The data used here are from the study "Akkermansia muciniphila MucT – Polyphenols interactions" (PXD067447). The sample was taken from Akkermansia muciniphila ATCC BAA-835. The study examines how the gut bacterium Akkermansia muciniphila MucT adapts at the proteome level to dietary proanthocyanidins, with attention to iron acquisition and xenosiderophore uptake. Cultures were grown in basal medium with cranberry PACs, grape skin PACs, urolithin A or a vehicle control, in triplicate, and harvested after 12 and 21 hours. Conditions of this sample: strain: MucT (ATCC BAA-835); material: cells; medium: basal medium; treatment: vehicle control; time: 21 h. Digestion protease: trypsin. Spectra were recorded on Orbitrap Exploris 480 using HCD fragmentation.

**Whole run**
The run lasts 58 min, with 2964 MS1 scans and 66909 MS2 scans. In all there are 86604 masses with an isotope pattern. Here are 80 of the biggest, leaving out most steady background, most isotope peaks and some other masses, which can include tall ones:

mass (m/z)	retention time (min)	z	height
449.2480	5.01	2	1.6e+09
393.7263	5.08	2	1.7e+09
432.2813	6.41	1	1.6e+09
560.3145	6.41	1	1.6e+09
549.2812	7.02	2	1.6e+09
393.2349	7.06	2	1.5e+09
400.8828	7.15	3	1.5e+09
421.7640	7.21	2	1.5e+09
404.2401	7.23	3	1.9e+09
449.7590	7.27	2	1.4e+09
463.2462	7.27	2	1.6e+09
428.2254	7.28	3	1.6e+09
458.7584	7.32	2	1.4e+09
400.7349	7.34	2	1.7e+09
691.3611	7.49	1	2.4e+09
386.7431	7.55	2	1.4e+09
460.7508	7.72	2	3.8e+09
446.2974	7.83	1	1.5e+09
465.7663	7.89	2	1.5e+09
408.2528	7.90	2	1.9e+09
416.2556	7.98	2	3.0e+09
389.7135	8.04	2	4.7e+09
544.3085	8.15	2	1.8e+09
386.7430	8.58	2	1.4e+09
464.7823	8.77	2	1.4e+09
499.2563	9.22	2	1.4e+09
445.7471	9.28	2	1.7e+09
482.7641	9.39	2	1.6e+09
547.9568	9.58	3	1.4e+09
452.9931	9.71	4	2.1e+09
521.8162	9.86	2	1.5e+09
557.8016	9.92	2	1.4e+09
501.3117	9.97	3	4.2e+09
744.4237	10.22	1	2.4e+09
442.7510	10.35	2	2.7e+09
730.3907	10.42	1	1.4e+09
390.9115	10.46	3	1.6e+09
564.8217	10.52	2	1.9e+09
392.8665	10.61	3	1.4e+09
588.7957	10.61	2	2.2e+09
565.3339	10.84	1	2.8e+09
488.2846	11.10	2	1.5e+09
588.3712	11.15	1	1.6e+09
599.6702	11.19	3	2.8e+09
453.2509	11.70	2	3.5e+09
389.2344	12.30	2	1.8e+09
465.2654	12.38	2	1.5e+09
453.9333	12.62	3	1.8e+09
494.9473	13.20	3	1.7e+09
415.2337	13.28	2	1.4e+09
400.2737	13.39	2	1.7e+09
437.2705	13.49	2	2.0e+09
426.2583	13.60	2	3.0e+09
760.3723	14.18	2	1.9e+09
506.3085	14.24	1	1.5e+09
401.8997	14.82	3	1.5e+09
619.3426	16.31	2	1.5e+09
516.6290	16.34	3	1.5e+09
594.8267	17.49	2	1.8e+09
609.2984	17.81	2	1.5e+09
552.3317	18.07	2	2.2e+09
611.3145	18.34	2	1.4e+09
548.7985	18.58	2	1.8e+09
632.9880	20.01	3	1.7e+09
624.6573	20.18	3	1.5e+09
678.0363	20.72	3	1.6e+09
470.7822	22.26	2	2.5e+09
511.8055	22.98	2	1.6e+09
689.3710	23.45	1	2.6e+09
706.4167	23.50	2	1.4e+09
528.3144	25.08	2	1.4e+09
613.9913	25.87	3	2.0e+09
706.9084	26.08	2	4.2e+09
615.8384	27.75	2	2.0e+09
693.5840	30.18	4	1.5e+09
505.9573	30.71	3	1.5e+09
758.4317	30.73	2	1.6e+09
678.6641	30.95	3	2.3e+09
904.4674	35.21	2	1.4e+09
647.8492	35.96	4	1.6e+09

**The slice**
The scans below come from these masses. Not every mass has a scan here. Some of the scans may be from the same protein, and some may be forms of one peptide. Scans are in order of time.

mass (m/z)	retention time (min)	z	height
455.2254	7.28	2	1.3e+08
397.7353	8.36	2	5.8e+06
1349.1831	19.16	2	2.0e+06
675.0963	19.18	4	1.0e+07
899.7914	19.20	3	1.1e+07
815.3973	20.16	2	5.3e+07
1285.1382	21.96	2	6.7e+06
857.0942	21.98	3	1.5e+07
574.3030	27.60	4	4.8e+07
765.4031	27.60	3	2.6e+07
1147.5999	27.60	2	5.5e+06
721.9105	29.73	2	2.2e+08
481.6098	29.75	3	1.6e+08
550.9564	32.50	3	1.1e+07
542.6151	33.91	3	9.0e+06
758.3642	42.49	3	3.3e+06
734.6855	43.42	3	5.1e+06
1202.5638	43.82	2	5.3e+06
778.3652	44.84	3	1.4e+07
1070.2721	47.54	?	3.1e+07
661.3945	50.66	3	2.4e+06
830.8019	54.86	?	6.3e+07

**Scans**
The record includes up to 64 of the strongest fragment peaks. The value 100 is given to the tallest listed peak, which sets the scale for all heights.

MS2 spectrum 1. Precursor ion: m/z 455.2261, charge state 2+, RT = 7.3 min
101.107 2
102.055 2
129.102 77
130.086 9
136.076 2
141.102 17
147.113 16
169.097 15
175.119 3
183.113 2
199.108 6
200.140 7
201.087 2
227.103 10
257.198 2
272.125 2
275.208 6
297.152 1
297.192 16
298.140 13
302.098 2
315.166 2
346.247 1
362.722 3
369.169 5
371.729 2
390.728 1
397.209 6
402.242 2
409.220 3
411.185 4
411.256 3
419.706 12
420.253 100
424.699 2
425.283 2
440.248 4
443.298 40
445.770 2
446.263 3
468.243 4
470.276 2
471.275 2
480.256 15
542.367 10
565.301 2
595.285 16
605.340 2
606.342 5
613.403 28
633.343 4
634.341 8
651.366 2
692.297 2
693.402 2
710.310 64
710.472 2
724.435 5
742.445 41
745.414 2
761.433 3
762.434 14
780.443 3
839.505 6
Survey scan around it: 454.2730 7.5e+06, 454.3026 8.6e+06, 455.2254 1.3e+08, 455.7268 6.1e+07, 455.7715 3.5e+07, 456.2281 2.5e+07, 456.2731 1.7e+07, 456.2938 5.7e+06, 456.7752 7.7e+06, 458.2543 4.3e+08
Suggested sequence: AKDDAYAR (confidence 99%)
Protein: Nitroreductase (Amuc_2137, B2UPR8)
Peak assignments: 175.119 -> y1, 409.220 -> y3, 480.256 -> y4, 595.285 -> y5, 710.310 -> y6, 419.706 -> y7^2, 200.140 -> b2, 315.166 -> b3, 692.297 -> y6-18, 183.113 -> b2-17, 297.152 -> b3-18, 302.098 -> int DDA, 101.107 -> imm K, 136.076 -> imm Y
Apparently also in the isolation window: APEAVPAKK/2 at m/z 455.77, with 147.113 -> y1, 169.097 -> b2, 275.208 -> y2, 298.140 -> b3, 346.247 -> y3, 443.298 -> y4, 468.243 -> b5, 542.367 -> y5, 565.301 -> b6, 613.403 -> y6, 742.445 -> y7

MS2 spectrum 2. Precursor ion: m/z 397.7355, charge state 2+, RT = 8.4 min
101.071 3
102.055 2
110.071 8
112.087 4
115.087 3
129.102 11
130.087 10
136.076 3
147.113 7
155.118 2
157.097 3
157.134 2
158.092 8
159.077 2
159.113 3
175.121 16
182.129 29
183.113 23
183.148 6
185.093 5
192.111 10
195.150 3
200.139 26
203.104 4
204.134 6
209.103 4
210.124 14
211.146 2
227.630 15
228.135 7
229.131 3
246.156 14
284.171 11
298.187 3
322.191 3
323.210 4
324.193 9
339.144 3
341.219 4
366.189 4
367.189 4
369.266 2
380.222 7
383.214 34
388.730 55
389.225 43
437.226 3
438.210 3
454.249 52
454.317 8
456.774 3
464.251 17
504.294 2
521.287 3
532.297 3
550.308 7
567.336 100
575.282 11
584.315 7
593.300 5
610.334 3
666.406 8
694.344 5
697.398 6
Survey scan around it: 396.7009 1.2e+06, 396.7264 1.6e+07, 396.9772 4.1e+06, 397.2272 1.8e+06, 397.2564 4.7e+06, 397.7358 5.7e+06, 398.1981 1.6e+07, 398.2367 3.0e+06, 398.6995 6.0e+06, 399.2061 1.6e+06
Suggested sequence: QVLAHAR (confidence 99%)
Protein: ATPase AAA-2 domain protein (Amuc_0059, B2ULB6)
Peak assignments: 175.121 -> y1, 246.156 -> y2, 383.214 -> y3, 454.249 -> y4, 227.630 -> y4^2, 567.336 -> y5, 284.171 -> y5^2, 666.406 -> y6, 228.135 -> b2, 341.219 -> b3, 158.092 -> y1-17, 229.131 -> y2-17, 366.189 -> y3-17, 437.226 -> y4-17, 550.308 -> y5-17, 210.124 -> b2-18, 323.210 -> b3-18, 324.193 -> b3-17, 101.071 -> a1, 200.139 -> a2, 388.730 -> parent-18^2, 389.225 -> parent-17^2, 209.103 -> int AH, 110.071 -> imm H, 112.087 -> imm R-17

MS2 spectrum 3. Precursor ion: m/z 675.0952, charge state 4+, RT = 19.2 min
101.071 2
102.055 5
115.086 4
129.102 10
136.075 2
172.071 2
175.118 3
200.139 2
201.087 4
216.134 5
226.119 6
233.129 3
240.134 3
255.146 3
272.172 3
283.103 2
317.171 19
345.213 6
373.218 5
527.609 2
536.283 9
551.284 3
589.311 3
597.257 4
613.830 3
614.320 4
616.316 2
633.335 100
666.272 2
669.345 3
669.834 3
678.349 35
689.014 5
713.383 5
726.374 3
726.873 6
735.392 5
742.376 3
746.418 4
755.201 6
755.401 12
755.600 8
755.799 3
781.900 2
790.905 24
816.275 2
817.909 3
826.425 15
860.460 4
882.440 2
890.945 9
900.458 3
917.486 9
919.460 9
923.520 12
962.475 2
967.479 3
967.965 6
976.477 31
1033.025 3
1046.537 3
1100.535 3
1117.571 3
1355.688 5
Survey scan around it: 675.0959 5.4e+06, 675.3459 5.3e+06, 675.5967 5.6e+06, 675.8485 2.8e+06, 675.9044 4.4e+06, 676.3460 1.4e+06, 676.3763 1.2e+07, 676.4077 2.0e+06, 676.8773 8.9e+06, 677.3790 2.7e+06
Suggested sequence: KQVEEQIGRGTEPQAEGNIPYTPR (confidence 99%)
Protein: ATPase AAA-2 domain protein (Amuc_0059, B2ULB6)
Peak assignments: 175.118 -> y1, 272.172 -> y2, 373.218 -> y3, 536.283 -> y4, 633.335 -> y5, 317.171 -> y5^2, 746.418 -> y6, 860.460 -> y7, 917.486 -> y8, 1046.537 -> y9, 1117.571 -> y10, 614.320 -> b5, 742.376 -> b6, 613.830 -> b11^2, 1355.688 -> b12, 678.349 -> b12^2, 726.873 -> b13^2, 790.905 -> b14^2, 527.609 -> b14^3, 826.425 -> b15^2, 551.284 -> b15^3, 890.945 -> b16^2, 919.460 -> b17^2, 976.477 -> b18^2, 1033.025 -> b19^2, 689.014 -> b19^3, 255.146 -> y2-17, 616.316 -> y5-17, 900.458 -> y8-17, 1100.535 -> y10-17, 240.134 -> b2-17, 669.345 -> b12-18^2, 669.834 -> b12-17^2, 781.900 -> b14-18^2, 817.909 -> b15-17^2, 882.440 -> b16-17^2, 967.479 -> b18-18^2, 967.965 -> b18-17^2, 172.071 -> int GN, 201.087 -> int AE, 226.119 -> int PQ, 101.071 -> imm Q, 102.055 -> imm E, 136.075 -> imm Y

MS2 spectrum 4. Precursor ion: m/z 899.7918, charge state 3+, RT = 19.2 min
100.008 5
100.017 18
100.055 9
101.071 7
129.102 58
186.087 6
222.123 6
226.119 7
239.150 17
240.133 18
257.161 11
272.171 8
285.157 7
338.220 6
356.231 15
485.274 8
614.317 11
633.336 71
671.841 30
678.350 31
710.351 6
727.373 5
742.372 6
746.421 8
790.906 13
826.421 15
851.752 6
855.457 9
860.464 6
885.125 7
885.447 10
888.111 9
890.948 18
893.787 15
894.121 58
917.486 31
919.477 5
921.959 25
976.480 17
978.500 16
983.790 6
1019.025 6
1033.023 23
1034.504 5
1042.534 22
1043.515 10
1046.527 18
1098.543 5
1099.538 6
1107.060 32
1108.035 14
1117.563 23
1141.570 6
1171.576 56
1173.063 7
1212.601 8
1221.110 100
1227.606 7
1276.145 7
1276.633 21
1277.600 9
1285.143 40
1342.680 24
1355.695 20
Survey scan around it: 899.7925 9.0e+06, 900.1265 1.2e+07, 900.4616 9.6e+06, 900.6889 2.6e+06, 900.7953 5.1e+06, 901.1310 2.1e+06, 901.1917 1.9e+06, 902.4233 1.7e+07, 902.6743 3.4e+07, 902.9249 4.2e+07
Same neutral mass as scan 3, at another charge and at about the same time. Recurring here: that scan's b19^2, y2, y5, y6, y7, y8, y9 and y10.
Suggested sequence: KQVEEQIGRGTEPQAEGNIPYTPR (confidence 99%)
Protein: ATPase AAA-2 domain protein (Amuc_0059, B2ULB6)
Peak assignments: 272.171 -> y2, 633.336 -> y5, 746.421 -> y6, 860.464 -> y7, 917.486 -> y8, 1046.527 -> y9, 1117.563 -> y10, 1342.680 -> y12, 671.841 -> y12^2, 921.959 -> y17^2, 978.500 -> y18^2, 1042.534 -> y19^2, 1107.060 -> y20^2, 1171.576 -> y21^2, 1221.110 -> y22^2, 1285.143 -> y23^2, 257.161 -> b2, 356.231 -> b3, 485.274 -> b4, 614.317 -> b5, 742.372 -> b6, 855.457 -> b7, 1355.695 -> b12, 678.350 -> b12^2, 790.906 -> b14^2, 826.421 -> b15^2, 890.948 -> b16^2, 976.480 -> b18^2, 1033.023 -> b19^2, 1227.606 -> y11-18, 1098.543 -> y20-17^2, 1212.601 -> y22-17^2, 1276.145 -> y23-18^2, 1276.633 -> y23-17^2, 239.150 -> b2-18, 240.133 -> b2-17, 338.220 -> b3-18, 893.787 -> parent-18^3, 894.121 -> parent-17^3, 226.119 -> int PQ, 285.157 -> int GNI, 101.071 -> imm Q

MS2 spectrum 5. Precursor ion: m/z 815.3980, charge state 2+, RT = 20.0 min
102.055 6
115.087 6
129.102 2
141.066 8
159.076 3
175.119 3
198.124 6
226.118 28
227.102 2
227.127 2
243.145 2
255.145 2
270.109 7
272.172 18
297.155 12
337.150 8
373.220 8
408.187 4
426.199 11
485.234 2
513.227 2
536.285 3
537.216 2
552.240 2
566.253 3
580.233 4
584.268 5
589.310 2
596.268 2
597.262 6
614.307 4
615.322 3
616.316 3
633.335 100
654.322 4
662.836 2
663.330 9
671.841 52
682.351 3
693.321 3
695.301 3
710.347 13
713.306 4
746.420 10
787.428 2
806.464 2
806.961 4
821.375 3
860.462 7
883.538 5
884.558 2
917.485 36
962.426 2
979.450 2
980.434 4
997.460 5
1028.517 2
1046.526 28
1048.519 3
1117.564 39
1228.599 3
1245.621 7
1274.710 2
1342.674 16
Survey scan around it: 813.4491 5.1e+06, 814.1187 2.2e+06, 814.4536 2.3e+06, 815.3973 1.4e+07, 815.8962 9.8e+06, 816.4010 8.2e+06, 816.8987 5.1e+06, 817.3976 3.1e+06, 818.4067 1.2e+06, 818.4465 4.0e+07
Against scan 3, the neutral mass is about 1067.57 Da lighter. Shared peaks include that scan's y3, y4, y5, y6, y7, y8, y9 and y10.
Suggested sequence: GTEPQAEGNIPYTPR (confidence 99%)
Protein: ATPase AAA-2 domain protein (Amuc_0059, B2ULB6)
Peak assignments: 175.119 -> y1, 272.172 -> y2, 373.220 -> y3, 536.285 -> y4, 633.335 -> y5, 746.420 -> y6, 860.462 -> y7, 917.485 -> y8, 1046.526 -> y9, 1117.564 -> y10, 1245.621 -> y11, 1342.674 -> y12, 671.841 -> y12^2, 159.076 -> b2, 513.227 -> b5, 584.268 -> b6, 713.306 -> b7, 997.460 -> b10, 255.145 -> y2-17, 615.322 -> y5-18, 1028.517 -> y9-18, 1228.599 -> y11-17, 614.307 -> y11-18^2, 662.836 -> y12-18^2, 663.330 -> y12-17^2, 141.066 -> b2-18, 270.109 -> b3-18, 566.253 -> b6-18, 695.301 -> b7-18, 979.450 -> b10-18, 980.434 -> b10-17, 485.234 -> a5, 198.124 -> int PQ-28, 226.118 -> int PQ, 227.102 -> int EP, 297.155 -> int PQA, 426.199 -> int EPQA, 597.262 -> int PQAEGN, 102.055 -> imm E

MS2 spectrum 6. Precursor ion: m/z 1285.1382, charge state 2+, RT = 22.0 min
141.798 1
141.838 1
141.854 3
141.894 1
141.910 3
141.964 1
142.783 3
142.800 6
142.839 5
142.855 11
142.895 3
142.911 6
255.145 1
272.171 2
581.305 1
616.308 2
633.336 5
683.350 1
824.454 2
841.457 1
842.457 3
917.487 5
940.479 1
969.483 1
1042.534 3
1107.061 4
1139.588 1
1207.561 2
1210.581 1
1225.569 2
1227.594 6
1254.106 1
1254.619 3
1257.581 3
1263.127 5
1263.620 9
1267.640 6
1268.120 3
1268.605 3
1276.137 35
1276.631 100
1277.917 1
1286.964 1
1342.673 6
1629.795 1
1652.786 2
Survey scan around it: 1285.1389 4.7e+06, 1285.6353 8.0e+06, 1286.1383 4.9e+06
Relative to scan 3, this peptide measures about 128.09 Da lighter. Recurring here: that scan's y2, y5 and y8. Shifted by that mass: scan 3's b12 to 1227.594 (b11 here).
Suggested sequence: QVEEQIGRGTEPQAEGNIPYTPR (confidence 90%)
Protein: ATPase AAA-2 domain protein (Amuc_0059, B2ULB6)
Peak assignments: 272.171 -> y2, 633.336 -> y5, 917.487 -> y8, 1342.673 -> y12, 1629.795 -> y15, 1042.534 -> y19^2, 1107.061 -> y20^2, 940.479 -> b8, 1227.594 -> b11, 1652.786 -> b15, 255.145 -> y2-17, 616.308 -> y5-17, 842.457 -> y7-18, 969.483 -> y18-18^2, 1210.581 -> b11-17, 1276.137 -> parent-18^2, 1276.631 -> parent-17^2

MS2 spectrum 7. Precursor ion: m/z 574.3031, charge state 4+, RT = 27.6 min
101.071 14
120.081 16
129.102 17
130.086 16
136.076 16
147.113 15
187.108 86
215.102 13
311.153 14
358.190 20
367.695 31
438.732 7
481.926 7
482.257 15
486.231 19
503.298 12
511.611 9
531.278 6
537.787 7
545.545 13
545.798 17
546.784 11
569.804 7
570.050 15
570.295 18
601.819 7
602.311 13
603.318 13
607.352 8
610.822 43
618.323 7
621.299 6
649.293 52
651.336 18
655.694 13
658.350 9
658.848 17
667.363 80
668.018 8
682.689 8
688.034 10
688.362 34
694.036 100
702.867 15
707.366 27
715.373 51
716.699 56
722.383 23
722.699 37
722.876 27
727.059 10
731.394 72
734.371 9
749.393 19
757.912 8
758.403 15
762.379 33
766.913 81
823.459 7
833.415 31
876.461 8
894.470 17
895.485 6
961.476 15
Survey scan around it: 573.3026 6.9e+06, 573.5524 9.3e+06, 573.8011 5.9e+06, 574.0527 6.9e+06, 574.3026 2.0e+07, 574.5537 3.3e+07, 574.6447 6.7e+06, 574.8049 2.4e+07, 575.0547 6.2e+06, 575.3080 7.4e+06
Suggested sequence: DVDRYLAQIEFTRRPSAEK (confidence 99%)
Protein: Nitroreductase (Amuc_2137, B2UPR8)
Peak assignments: 147.113 -> y1, 531.278 -> y5, 610.822 -> y10^2, 667.363 -> y11^2, 731.394 -> y12^2, 766.913 -> y13^2, 511.611 -> y13^3, 823.459 -> y14^2, 655.694 -> y16^3, 694.036 -> y17^3, 727.059 -> y18^3, 545.545 -> y18^4, 215.102 -> b2, 486.231 -> b4, 649.293 -> b5, 762.379 -> b6, 833.415 -> b7, 961.476 -> b8, 537.787 -> b9^2, 716.699 -> b18^3, 129.102 -> y1-18, 130.086 -> y1-17, 601.819 -> y10-18^2, 658.848 -> y11-17^2, 722.383 -> y12-18^2, 722.876 -> y12-17^2, 757.912 -> y13-18^2, 758.403 -> y13-17^2, 187.108 -> a2, 621.299 -> a5, 569.804 -> parent-18^4, 570.050 -> parent-17^4, 101.071 -> imm Q, 120.081 -> imm F, 136.076 -> imm Y, 545.798 -> y18^4 iso1

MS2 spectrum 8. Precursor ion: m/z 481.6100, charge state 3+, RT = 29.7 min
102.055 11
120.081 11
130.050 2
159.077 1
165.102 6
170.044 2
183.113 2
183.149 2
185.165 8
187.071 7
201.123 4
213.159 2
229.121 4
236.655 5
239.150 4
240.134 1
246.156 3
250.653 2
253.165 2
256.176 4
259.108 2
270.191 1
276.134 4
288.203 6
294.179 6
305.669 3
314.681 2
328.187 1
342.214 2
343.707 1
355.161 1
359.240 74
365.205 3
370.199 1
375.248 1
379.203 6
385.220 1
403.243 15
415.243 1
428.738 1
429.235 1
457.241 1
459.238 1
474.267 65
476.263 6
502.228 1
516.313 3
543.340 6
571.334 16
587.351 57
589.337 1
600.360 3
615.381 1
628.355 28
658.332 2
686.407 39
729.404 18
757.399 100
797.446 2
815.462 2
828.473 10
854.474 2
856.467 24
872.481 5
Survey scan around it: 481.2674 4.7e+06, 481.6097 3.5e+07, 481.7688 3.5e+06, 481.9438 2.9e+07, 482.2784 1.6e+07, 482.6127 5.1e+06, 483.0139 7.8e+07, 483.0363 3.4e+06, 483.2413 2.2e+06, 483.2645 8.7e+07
Suggested sequence: VRFPAGEVIDIRA (confidence 99%)
Protein: Nitroreductase (Amuc_2137, B2UPR8)
Peak assignments: 246.156 -> y2, 359.240 -> y3, 474.267 -> y4, 587.351 -> y5, 294.179 -> y5^2, 815.462 -> y7, 872.481 -> y8, 256.176 -> b2, 403.243 -> b3, 250.653 -> b4^2, 571.334 -> b5, 628.355 -> b6, 314.681 -> b6^2, 757.399 -> b7, 379.203 -> b7^2, 856.467 -> b8, 428.738 -> b8^2, 342.214 -> y3-17, 457.241 -> y4-17, 229.121 -> y4-17^2, 797.446 -> y7-18, 854.474 -> y8-18, 239.150 -> b2-17, 120.081 -> b2-17^2, 370.199 -> b7-18^2, 375.248 -> a3, 543.340 -> a5, 600.360 -> a6, 729.404 -> a7, 828.473 -> a8, 159.077 -> int GE-28, 185.165 -> int VI-28, 187.071 -> int GE, 213.159 -> int VI, 270.191 -> int IR, 328.187 -> int VID, 355.161 -> int PAGE, 385.220 -> int DIR, 102.055 -> imm E

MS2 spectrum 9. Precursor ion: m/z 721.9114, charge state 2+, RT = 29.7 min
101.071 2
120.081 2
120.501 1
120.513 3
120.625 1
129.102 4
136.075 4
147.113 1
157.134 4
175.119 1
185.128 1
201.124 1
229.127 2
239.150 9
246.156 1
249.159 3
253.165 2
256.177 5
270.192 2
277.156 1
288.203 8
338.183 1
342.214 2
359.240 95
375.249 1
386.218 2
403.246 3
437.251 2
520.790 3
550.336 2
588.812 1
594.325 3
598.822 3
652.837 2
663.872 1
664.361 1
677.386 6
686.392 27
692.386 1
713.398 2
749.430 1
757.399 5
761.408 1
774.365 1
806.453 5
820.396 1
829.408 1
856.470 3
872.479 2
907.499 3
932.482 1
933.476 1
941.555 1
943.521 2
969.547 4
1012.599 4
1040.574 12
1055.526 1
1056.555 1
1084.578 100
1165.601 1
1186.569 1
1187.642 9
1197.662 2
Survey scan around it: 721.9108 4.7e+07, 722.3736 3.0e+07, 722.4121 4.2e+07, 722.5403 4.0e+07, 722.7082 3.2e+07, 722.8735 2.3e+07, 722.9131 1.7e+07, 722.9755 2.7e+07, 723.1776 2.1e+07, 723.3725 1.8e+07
Same neutral mass as scan 8, at another charge and at about the same time. Shared peaks include that scan's b2, b3, b7, b8, y2, y3 and y8.
Suggested sequence: VRFPAGEVIDIRA (confidence 99%)
Protein: Nitroreductase (Amuc_2137, B2UPR8)
Peak assignments: 246.156 -> y2, 359.240 -> y3, 872.479 -> y8, 943.521 -> y9, 1040.574 -> y10, 520.790 -> y10^2, 1187.642 -> y11, 594.325 -> y11^2, 256.177 -> b2, 403.246 -> b3, 757.399 -> b7, 856.470 -> b8, 969.547 -> b9, 1084.578 -> b10, 1197.662 -> b11, 677.386 -> b12^2, 229.127 -> y2-17, 342.214 -> y3-17, 239.150 -> b2-17, 386.218 -> b3-17, 375.249 -> a3, 941.555 -> a9, 713.398 -> parent-17^2, 270.192 -> int IR, 120.081 -> imm F
Apparently also in the isolation window: AIDTLKLEGDEATGAQIVYR/3 at m/z 721.71, with 175.119 -> y1, 185.128 -> b2, 338.183 -> y2, 437.251 -> y3, 550.336 -> y4, 749.430 -> y6, 806.453 -> y7, 907.499 -> y8, 1056.555 -> b10

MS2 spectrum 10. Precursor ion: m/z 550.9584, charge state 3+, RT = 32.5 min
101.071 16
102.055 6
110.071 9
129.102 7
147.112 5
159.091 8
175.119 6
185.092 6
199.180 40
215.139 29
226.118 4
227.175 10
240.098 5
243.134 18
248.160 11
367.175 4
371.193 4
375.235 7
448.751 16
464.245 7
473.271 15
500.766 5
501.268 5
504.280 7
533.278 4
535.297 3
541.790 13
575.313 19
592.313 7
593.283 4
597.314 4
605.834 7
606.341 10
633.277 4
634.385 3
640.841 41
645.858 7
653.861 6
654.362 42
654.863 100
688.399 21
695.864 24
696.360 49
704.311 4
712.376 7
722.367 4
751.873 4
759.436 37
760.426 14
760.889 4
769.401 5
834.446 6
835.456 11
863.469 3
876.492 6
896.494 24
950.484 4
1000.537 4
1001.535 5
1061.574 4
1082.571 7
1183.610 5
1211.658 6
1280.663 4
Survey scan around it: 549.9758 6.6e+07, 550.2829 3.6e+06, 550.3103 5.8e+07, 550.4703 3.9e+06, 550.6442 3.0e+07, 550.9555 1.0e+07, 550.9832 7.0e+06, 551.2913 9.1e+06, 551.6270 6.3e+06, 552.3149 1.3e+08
Suggested sequence: LEQPTWHALAESLR (confidence 99%)
Protein: Nitroreductase (Amuc_2137, B2UPR8)
Peak assignments: 175.119 -> y1, 375.235 -> y3, 504.280 -> y4, 575.313 -> y5, 688.399 -> y6, 759.436 -> y7, 896.494 -> y8, 448.751 -> y8^2, 1082.571 -> y9, 541.790 -> y9^2, 1183.610 -> y10, 592.313 -> y10^2, 1280.663 -> y11, 640.841 -> y11^2, 243.134 -> b2, 371.193 -> b3, 533.278 -> y9-17^2, 695.864 -> y12-18^2, 696.360 -> y12-17^2, 215.139 -> a2, 226.118 -> int QP, 593.283 -> int PTWHA, 101.071 -> imm Q, 102.055 -> imm E, 110.071 -> imm H, 159.091 -> imm W

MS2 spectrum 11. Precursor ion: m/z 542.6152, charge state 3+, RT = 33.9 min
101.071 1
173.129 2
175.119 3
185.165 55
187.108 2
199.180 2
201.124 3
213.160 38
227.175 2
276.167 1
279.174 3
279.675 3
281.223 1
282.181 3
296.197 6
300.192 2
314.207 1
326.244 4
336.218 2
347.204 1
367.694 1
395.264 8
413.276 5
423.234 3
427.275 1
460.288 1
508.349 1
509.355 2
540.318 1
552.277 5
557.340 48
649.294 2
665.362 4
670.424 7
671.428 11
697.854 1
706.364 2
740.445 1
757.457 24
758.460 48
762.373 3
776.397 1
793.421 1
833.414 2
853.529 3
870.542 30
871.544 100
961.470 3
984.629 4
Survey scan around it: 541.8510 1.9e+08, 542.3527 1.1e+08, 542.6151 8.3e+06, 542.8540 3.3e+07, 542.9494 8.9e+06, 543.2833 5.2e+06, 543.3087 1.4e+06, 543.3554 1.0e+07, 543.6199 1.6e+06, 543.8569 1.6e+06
Compared with scan 7, this peptide measures about 668.36 Da lighter. The peaks in common include scan 7's b5, b6, b7 and b8.
Suggested sequence: DVDRYLAQIEFTR (confidence 90%)
Protein: Nitroreductase (Amuc_2137, B2UPR8)
Peak assignments: 175.119 -> y1, 276.167 -> y2, 423.234 -> y3, 552.277 -> y4, 665.362 -> y5, 793.421 -> y6, 706.364 -> y11^2, 649.294 -> b5, 762.373 -> b6, 833.414 -> b7, 961.470 -> b8, 776.397 -> y6-17, 697.854 -> y11-17^2, 187.108 -> a2, 101.071 -> imm Q
Apparently also in the isolation window: VILSLPLATR/2 at m/z 541.85, with 213.160 -> b2, 326.244 -> b3, 347.204 -> y3, 413.276 -> b4, 460.288 -> y4, 557.340 -> y5, 670.424 -> y6, 757.457 -> y7, 870.542 -> y8

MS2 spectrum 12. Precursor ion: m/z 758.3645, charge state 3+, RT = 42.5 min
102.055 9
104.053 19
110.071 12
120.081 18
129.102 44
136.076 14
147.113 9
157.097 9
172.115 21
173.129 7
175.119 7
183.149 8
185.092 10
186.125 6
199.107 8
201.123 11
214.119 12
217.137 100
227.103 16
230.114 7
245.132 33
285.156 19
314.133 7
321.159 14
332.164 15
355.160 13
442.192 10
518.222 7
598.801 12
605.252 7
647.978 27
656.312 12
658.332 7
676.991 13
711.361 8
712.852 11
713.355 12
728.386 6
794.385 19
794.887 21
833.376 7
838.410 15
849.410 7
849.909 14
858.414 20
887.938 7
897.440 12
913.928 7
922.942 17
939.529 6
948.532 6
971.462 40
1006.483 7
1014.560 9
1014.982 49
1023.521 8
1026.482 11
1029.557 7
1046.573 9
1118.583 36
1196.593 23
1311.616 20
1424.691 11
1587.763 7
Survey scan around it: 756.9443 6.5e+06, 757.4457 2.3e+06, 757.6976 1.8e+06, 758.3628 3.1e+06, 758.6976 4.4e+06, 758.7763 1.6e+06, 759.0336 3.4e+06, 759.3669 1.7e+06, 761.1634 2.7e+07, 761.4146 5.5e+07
Suggested sequence: MISPEQYIDGLEWRYAC[Propionamide]K (confidence 75%)
Protein: Nitroreductase (Amuc_2137, B2UPR8), if the peptide is right
Peak assignments: 147.113 -> y1, 321.159 -> y2, 711.361 -> y5, 897.440 -> y6, 1026.482 -> y7, 1196.593 -> y9, 598.801 -> y9^2, 1311.616 -> y10, 656.312 -> y10^2, 1424.691 -> y11, 712.852 -> y11^2, 1587.763 -> y12, 794.385 -> y12^2, 858.414 -> y13^2, 922.942 -> y14^2, 971.462 -> y15^2, 647.978 -> y15^3, 1014.982 -> y16^2, 676.991 -> y16^3, 245.132 -> b2, 332.164 -> b3, 129.102 -> y1-18, 849.410 -> y13-18^2, 849.909 -> y13-17^2, 913.928 -> y14-18^2, 217.137 -> a2, 157.097 -> int SP-28, 173.129 -> int IS-28, 185.092 -> int SP, 199.107 -> int PE-28, 201.123 -> int IS, 227.103 -> int PE, 314.133 -> int SPE, 355.160 -> int PEQ, 442.192 -> int SPEQ, 518.222 -> int PEQY, 102.055 -> imm E, 104.053 -> imm M, 136.076 -> imm Y, 713.355 -> y11^2 iso1, 794.887 -> y12^2 iso1

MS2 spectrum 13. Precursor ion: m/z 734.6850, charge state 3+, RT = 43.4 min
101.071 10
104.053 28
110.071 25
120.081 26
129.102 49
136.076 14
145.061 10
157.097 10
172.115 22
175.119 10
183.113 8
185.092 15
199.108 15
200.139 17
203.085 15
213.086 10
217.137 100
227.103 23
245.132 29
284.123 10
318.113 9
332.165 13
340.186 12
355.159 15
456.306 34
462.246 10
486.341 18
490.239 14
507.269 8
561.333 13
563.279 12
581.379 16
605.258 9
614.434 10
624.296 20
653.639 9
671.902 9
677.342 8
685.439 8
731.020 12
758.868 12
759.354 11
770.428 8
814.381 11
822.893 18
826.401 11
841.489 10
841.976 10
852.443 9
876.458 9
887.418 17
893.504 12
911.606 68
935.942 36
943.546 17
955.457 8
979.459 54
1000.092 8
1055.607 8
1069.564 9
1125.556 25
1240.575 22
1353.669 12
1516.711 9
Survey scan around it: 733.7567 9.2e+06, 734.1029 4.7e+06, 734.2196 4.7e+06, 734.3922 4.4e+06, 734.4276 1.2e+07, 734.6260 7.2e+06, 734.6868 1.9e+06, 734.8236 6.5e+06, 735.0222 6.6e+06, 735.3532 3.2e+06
Suggested sequence: MISPEQYIDGLEWRYACK (confidence 99%)
Protein: Nitroreductase (Amuc_2137, B2UPR8)
Peak assignments: 826.401 -> y6, 955.457 -> y7, 1125.556 -> y9, 563.279 -> y9^2, 1240.575 -> y10, 1353.669 -> y11, 677.342 -> y11^2, 1516.711 -> y12, 758.868 -> y12^2, 822.893 -> y13^2, 887.418 -> y14^2, 935.942 -> y15^2, 624.296 -> y15^3, 979.459 -> y16^2, 245.132 -> b2, 332.165 -> b3, 129.102 -> y1-18, 814.381 -> y13-17^2, 217.137 -> a2, 355.159 -> int PEQ, 101.071 -> imm Q, 104.053 -> imm M, 136.076 -> imm Y
Apparently also in the isolation window: QVAAHPDAVALIVRSEKVTPEIMDALPSLKLVVR/5 at m/z 734.02, with 175.119 -> y1, 486.341 -> y4, 507.269 -> b5, 614.434 -> y5, 911.606 -> y8

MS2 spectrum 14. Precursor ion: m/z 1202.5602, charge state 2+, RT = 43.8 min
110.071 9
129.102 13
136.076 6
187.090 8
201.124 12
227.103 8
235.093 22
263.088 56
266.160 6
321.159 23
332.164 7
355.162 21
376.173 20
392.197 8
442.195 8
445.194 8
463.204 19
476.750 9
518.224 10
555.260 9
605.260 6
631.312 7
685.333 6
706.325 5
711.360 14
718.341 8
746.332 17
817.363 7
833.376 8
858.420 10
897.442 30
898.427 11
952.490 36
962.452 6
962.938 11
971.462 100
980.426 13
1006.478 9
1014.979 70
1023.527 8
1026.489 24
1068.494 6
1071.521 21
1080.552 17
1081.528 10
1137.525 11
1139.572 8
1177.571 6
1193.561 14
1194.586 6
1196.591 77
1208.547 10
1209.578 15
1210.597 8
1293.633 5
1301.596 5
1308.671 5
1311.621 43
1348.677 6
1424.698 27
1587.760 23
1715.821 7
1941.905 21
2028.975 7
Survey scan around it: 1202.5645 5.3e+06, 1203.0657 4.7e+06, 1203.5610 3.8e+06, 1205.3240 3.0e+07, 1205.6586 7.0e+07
Suggested sequence: MMISPEQYIDGLEWRYAC[Propionamide]K (confidence 75%)
Protein: Nitroreductase (Amuc_2137, B2UPR8), if the peptide is right
Peak assignments: 321.159 -> y2, 392.197 -> y3, 555.260 -> y4, 711.360 -> y5, 897.442 -> y6, 1026.489 -> y7, 1139.572 -> y8, 1196.591 -> y9, 1311.621 -> y10, 1424.698 -> y11, 1587.760 -> y12, 1715.821 -> y13, 858.420 -> y13^2, 1941.905 -> y15, 971.462 -> y15^2, 1014.979 -> y16^2, 1071.521 -> y17^2, 263.088 -> b2, 376.173 -> b3, 463.204 -> b4, 817.363 -> b7, 980.426 -> b8, 1208.547 -> b10, 129.102 -> y1-18, 962.452 -> y15-18^2, 962.938 -> y15-17^2, 1006.478 -> y16-17^2, 445.194 -> b4-18, 235.093 -> a2, 1193.561 -> parent-18^2, 201.124 -> int IS, 227.103 -> int PE, 332.164 -> int MIS, 355.162 -> int PEQ, 442.195 -> int SPEQ, 518.224 -> int PEQY, 631.312 -> int PEQYI, 746.332 -> int PEQYID, 136.076 -> imm Y

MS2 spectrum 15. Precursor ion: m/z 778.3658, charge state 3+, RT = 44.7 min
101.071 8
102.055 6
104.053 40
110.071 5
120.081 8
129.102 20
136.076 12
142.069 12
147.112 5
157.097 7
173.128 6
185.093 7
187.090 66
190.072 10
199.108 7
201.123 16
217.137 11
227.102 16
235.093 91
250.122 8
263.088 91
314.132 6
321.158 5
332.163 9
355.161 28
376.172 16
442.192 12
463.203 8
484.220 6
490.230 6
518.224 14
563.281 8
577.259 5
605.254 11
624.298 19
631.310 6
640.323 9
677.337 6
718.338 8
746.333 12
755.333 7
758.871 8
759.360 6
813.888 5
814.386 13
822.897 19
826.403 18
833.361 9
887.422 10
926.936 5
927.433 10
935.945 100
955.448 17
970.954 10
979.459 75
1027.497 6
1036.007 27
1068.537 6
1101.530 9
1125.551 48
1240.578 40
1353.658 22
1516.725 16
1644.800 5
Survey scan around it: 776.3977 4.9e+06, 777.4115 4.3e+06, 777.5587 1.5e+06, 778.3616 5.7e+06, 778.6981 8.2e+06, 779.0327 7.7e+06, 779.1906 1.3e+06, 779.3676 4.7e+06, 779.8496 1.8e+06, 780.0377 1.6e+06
Compared with scan 13, this peptide measures about 131.04 Da heavier. Recurring here: scan 13's y11, y11^2, y12, y12^2, y13^2, y14^2, y15^2 and y16^2. Shifted by that mass: scan 13's b2 to 376.172 (b3 here), b3 to 463.203 (b4 here).
Suggested sequence: MMISPEQYIDGLEWRYACK (confidence 99%)
Protein: Nitroreductase (Amuc_2137, B2UPR8)
Peak assignments: 147.112 -> y1, 250.122 -> y2, 321.158 -> y3, 484.220 -> y4, 640.323 -> y5, 826.403 -> y6, 955.448 -> y7, 1068.537 -> y8, 1125.551 -> y9, 563.281 -> y9^2, 1240.578 -> y10, 1353.658 -> y11, 677.337 -> y11^2, 1516.725 -> y12, 758.871 -> y12^2, 1644.800 -> y13, 822.897 -> y13^2, 887.422 -> y14^2, 935.945 -> y15^2, 979.459 -> y16^2, 1036.007 -> y17^2, 1101.530 -> y18^2, 263.088 -> b2, 376.172 -> b3, 463.203 -> b4, 129.102 -> y1-18, 813.888 -> y13-18^2, 814.386 -> y13-17^2, 926.936 -> y15-18^2, 927.433 -> y15-17^2, 970.954 -> y16-17^2, 1027.497 -> y17-17^2, 235.093 -> a2, 157.097 -> int SP-28, 173.128 -> int IS-28, 185.093 -> int SP, 199.108 -> int PE-28, 201.123 -> int IS, 227.102 -> int PE, 332.163 -> int MIS, 355.161 -> int PEQ, 442.192 -> int SPEQ, 518.224 -> int PEQY, 631.310 -> int PEQYI, 746.333 -> int PEQYID, 101.071 -> imm Q, 102.055 -> imm E, 104.053 -> imm M, 136.076 -> imm Y

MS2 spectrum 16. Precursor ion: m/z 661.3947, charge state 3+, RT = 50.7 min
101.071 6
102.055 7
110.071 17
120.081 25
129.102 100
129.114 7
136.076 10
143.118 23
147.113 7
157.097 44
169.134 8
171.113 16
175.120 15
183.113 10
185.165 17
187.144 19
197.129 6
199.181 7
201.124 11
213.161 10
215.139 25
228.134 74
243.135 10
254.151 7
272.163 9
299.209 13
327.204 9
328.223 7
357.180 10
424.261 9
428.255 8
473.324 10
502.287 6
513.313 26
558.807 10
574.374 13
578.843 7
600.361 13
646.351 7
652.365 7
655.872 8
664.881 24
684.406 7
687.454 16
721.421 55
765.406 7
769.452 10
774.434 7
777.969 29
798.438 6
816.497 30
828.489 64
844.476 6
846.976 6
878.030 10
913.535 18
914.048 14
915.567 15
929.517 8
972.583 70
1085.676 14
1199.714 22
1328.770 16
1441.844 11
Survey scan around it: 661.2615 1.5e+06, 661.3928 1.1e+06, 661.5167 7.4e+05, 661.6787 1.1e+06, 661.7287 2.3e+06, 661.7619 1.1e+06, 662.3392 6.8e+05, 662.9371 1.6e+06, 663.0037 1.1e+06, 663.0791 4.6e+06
Suggested sequence: GVAVTILENLGVELTAVRK (confidence 99%)
Protein: ATPase AAA-2 domain protein (Amuc_0059, B2ULB6)
Peak assignments: 147.113 -> y1, 473.324 -> y4, 574.374 -> y5, 687.454 -> y6, 816.497 -> y7, 915.567 -> y8, 972.583 -> y9, 1085.676 -> y10, 1199.714 -> y11, 600.361 -> y11^2, 1328.770 -> y12, 664.881 -> y12^2, 1441.844 -> y13, 721.421 -> y13^2, 777.969 -> y14^2, 828.489 -> y15^2, 878.030 -> y16^2, 913.535 -> y17^2, 157.097 -> b2, 228.134 -> b3, 327.204 -> b4, 428.255 -> b5, 655.872 -> y12-18^2, 769.452 -> y14-17^2, 129.102 -> a2, 299.209 -> a4, 143.118 -> int VA-28, 171.113 -> int VA, 183.113 -> int VT-18, 187.144 -> int TI-28, 197.129 -> int TI-18, 201.124 -> int VT, 215.139 -> int TI, 243.135 -> int LE, 254.151 -> int AVT-18, 272.163 -> int AVT, 328.223 -> int TIL, 357.180 -> int LEN, 102.055 -> imm E, 129.114 -> imm R

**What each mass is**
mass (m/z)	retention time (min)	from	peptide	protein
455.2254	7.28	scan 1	AKDDAYAR	Nitroreductase (B2UPR8)
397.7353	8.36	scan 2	QVLAHAR	ATPase AAA-2 domain protein (B2ULB6)
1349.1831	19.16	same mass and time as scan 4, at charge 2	KQVEEQIGRGTEPQAEGNIPYTPR	ATPase AAA-2 domain protein (B2ULB6)
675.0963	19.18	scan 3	KQVEEQIGRGTEPQAEGNIPYTPR	ATPase AAA-2 domain protein (B2ULB6)
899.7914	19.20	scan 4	KQVEEQIGRGTEPQAEGNIPYTPR	ATPase AAA-2 domain protein (B2ULB6)
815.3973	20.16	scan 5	GTEPQAEGNIPYTPR	ATPase AAA-2 domain protein (B2ULB6)
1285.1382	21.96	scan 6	QVEEQIGRGTEPQAEGNIPYTPR	ATPase AAA-2 domain protein (B2ULB6)
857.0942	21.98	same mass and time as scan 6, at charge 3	QVEEQIGRGTEPQAEGNIPYTPR	ATPase AAA-2 domain protein (B2ULB6)
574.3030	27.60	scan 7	DVDRYLAQIEFTRRPSAEK	Nitroreductase (B2UPR8)
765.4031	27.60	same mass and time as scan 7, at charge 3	DVDRYLAQIEFTRRPSAEK	Nitroreductase (B2UPR8)
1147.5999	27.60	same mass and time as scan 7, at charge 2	DVDRYLAQIEFTRRPSAEK	Nitroreductase (B2UPR8)
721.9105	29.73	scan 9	VRFPAGEVIDIRA	Nitroreductase (B2UPR8)
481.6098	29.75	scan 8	VRFPAGEVIDIRA	Nitroreductase (B2UPR8)
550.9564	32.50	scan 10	LEQPTWHALAESLR	Nitroreductase (B2UPR8)
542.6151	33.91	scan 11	DVDRYLAQIEFTR	Nitroreductase (B2UPR8)
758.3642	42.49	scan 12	MISPEQYIDGLEWRYAC[Propionamide]K (uncertain)	Nitroreductase (B2UPR8), if the peptide is right
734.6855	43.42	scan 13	MISPEQYIDGLEWRYACK	Nitroreductase (B2UPR8)
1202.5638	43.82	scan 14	MMISPEQYIDGLEWRYAC[Propionamide]K (uncertain)	Nitroreductase (B2UPR8), if the peptide is right
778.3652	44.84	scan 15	MMISPEQYIDGLEWRYACK	Nitroreductase (B2UPR8)
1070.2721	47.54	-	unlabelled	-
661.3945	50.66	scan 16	GVAVTILENLGVELTAVRK	ATPase AAA-2 domain protein (B2ULB6)
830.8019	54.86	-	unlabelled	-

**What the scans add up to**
- Scans 1, 7, 8, 9, 10, 11, 13 and 15: 7 peptides of Nitroreductase (Amuc_2137, B2UPR8). These scans cover residues 1-19, 27-40, 94-112, 192-199 and 203-215 of its 215 residues. Scans 12 and 14 may belong here too.
- Scans 2, 3, 4, 5, 6 and 16: 5 peptides of ATPase AAA-2 domain protein (Amuc_0059, B2ULB6). These scans cover residues 10-16 and 42-83 of its 860 residues.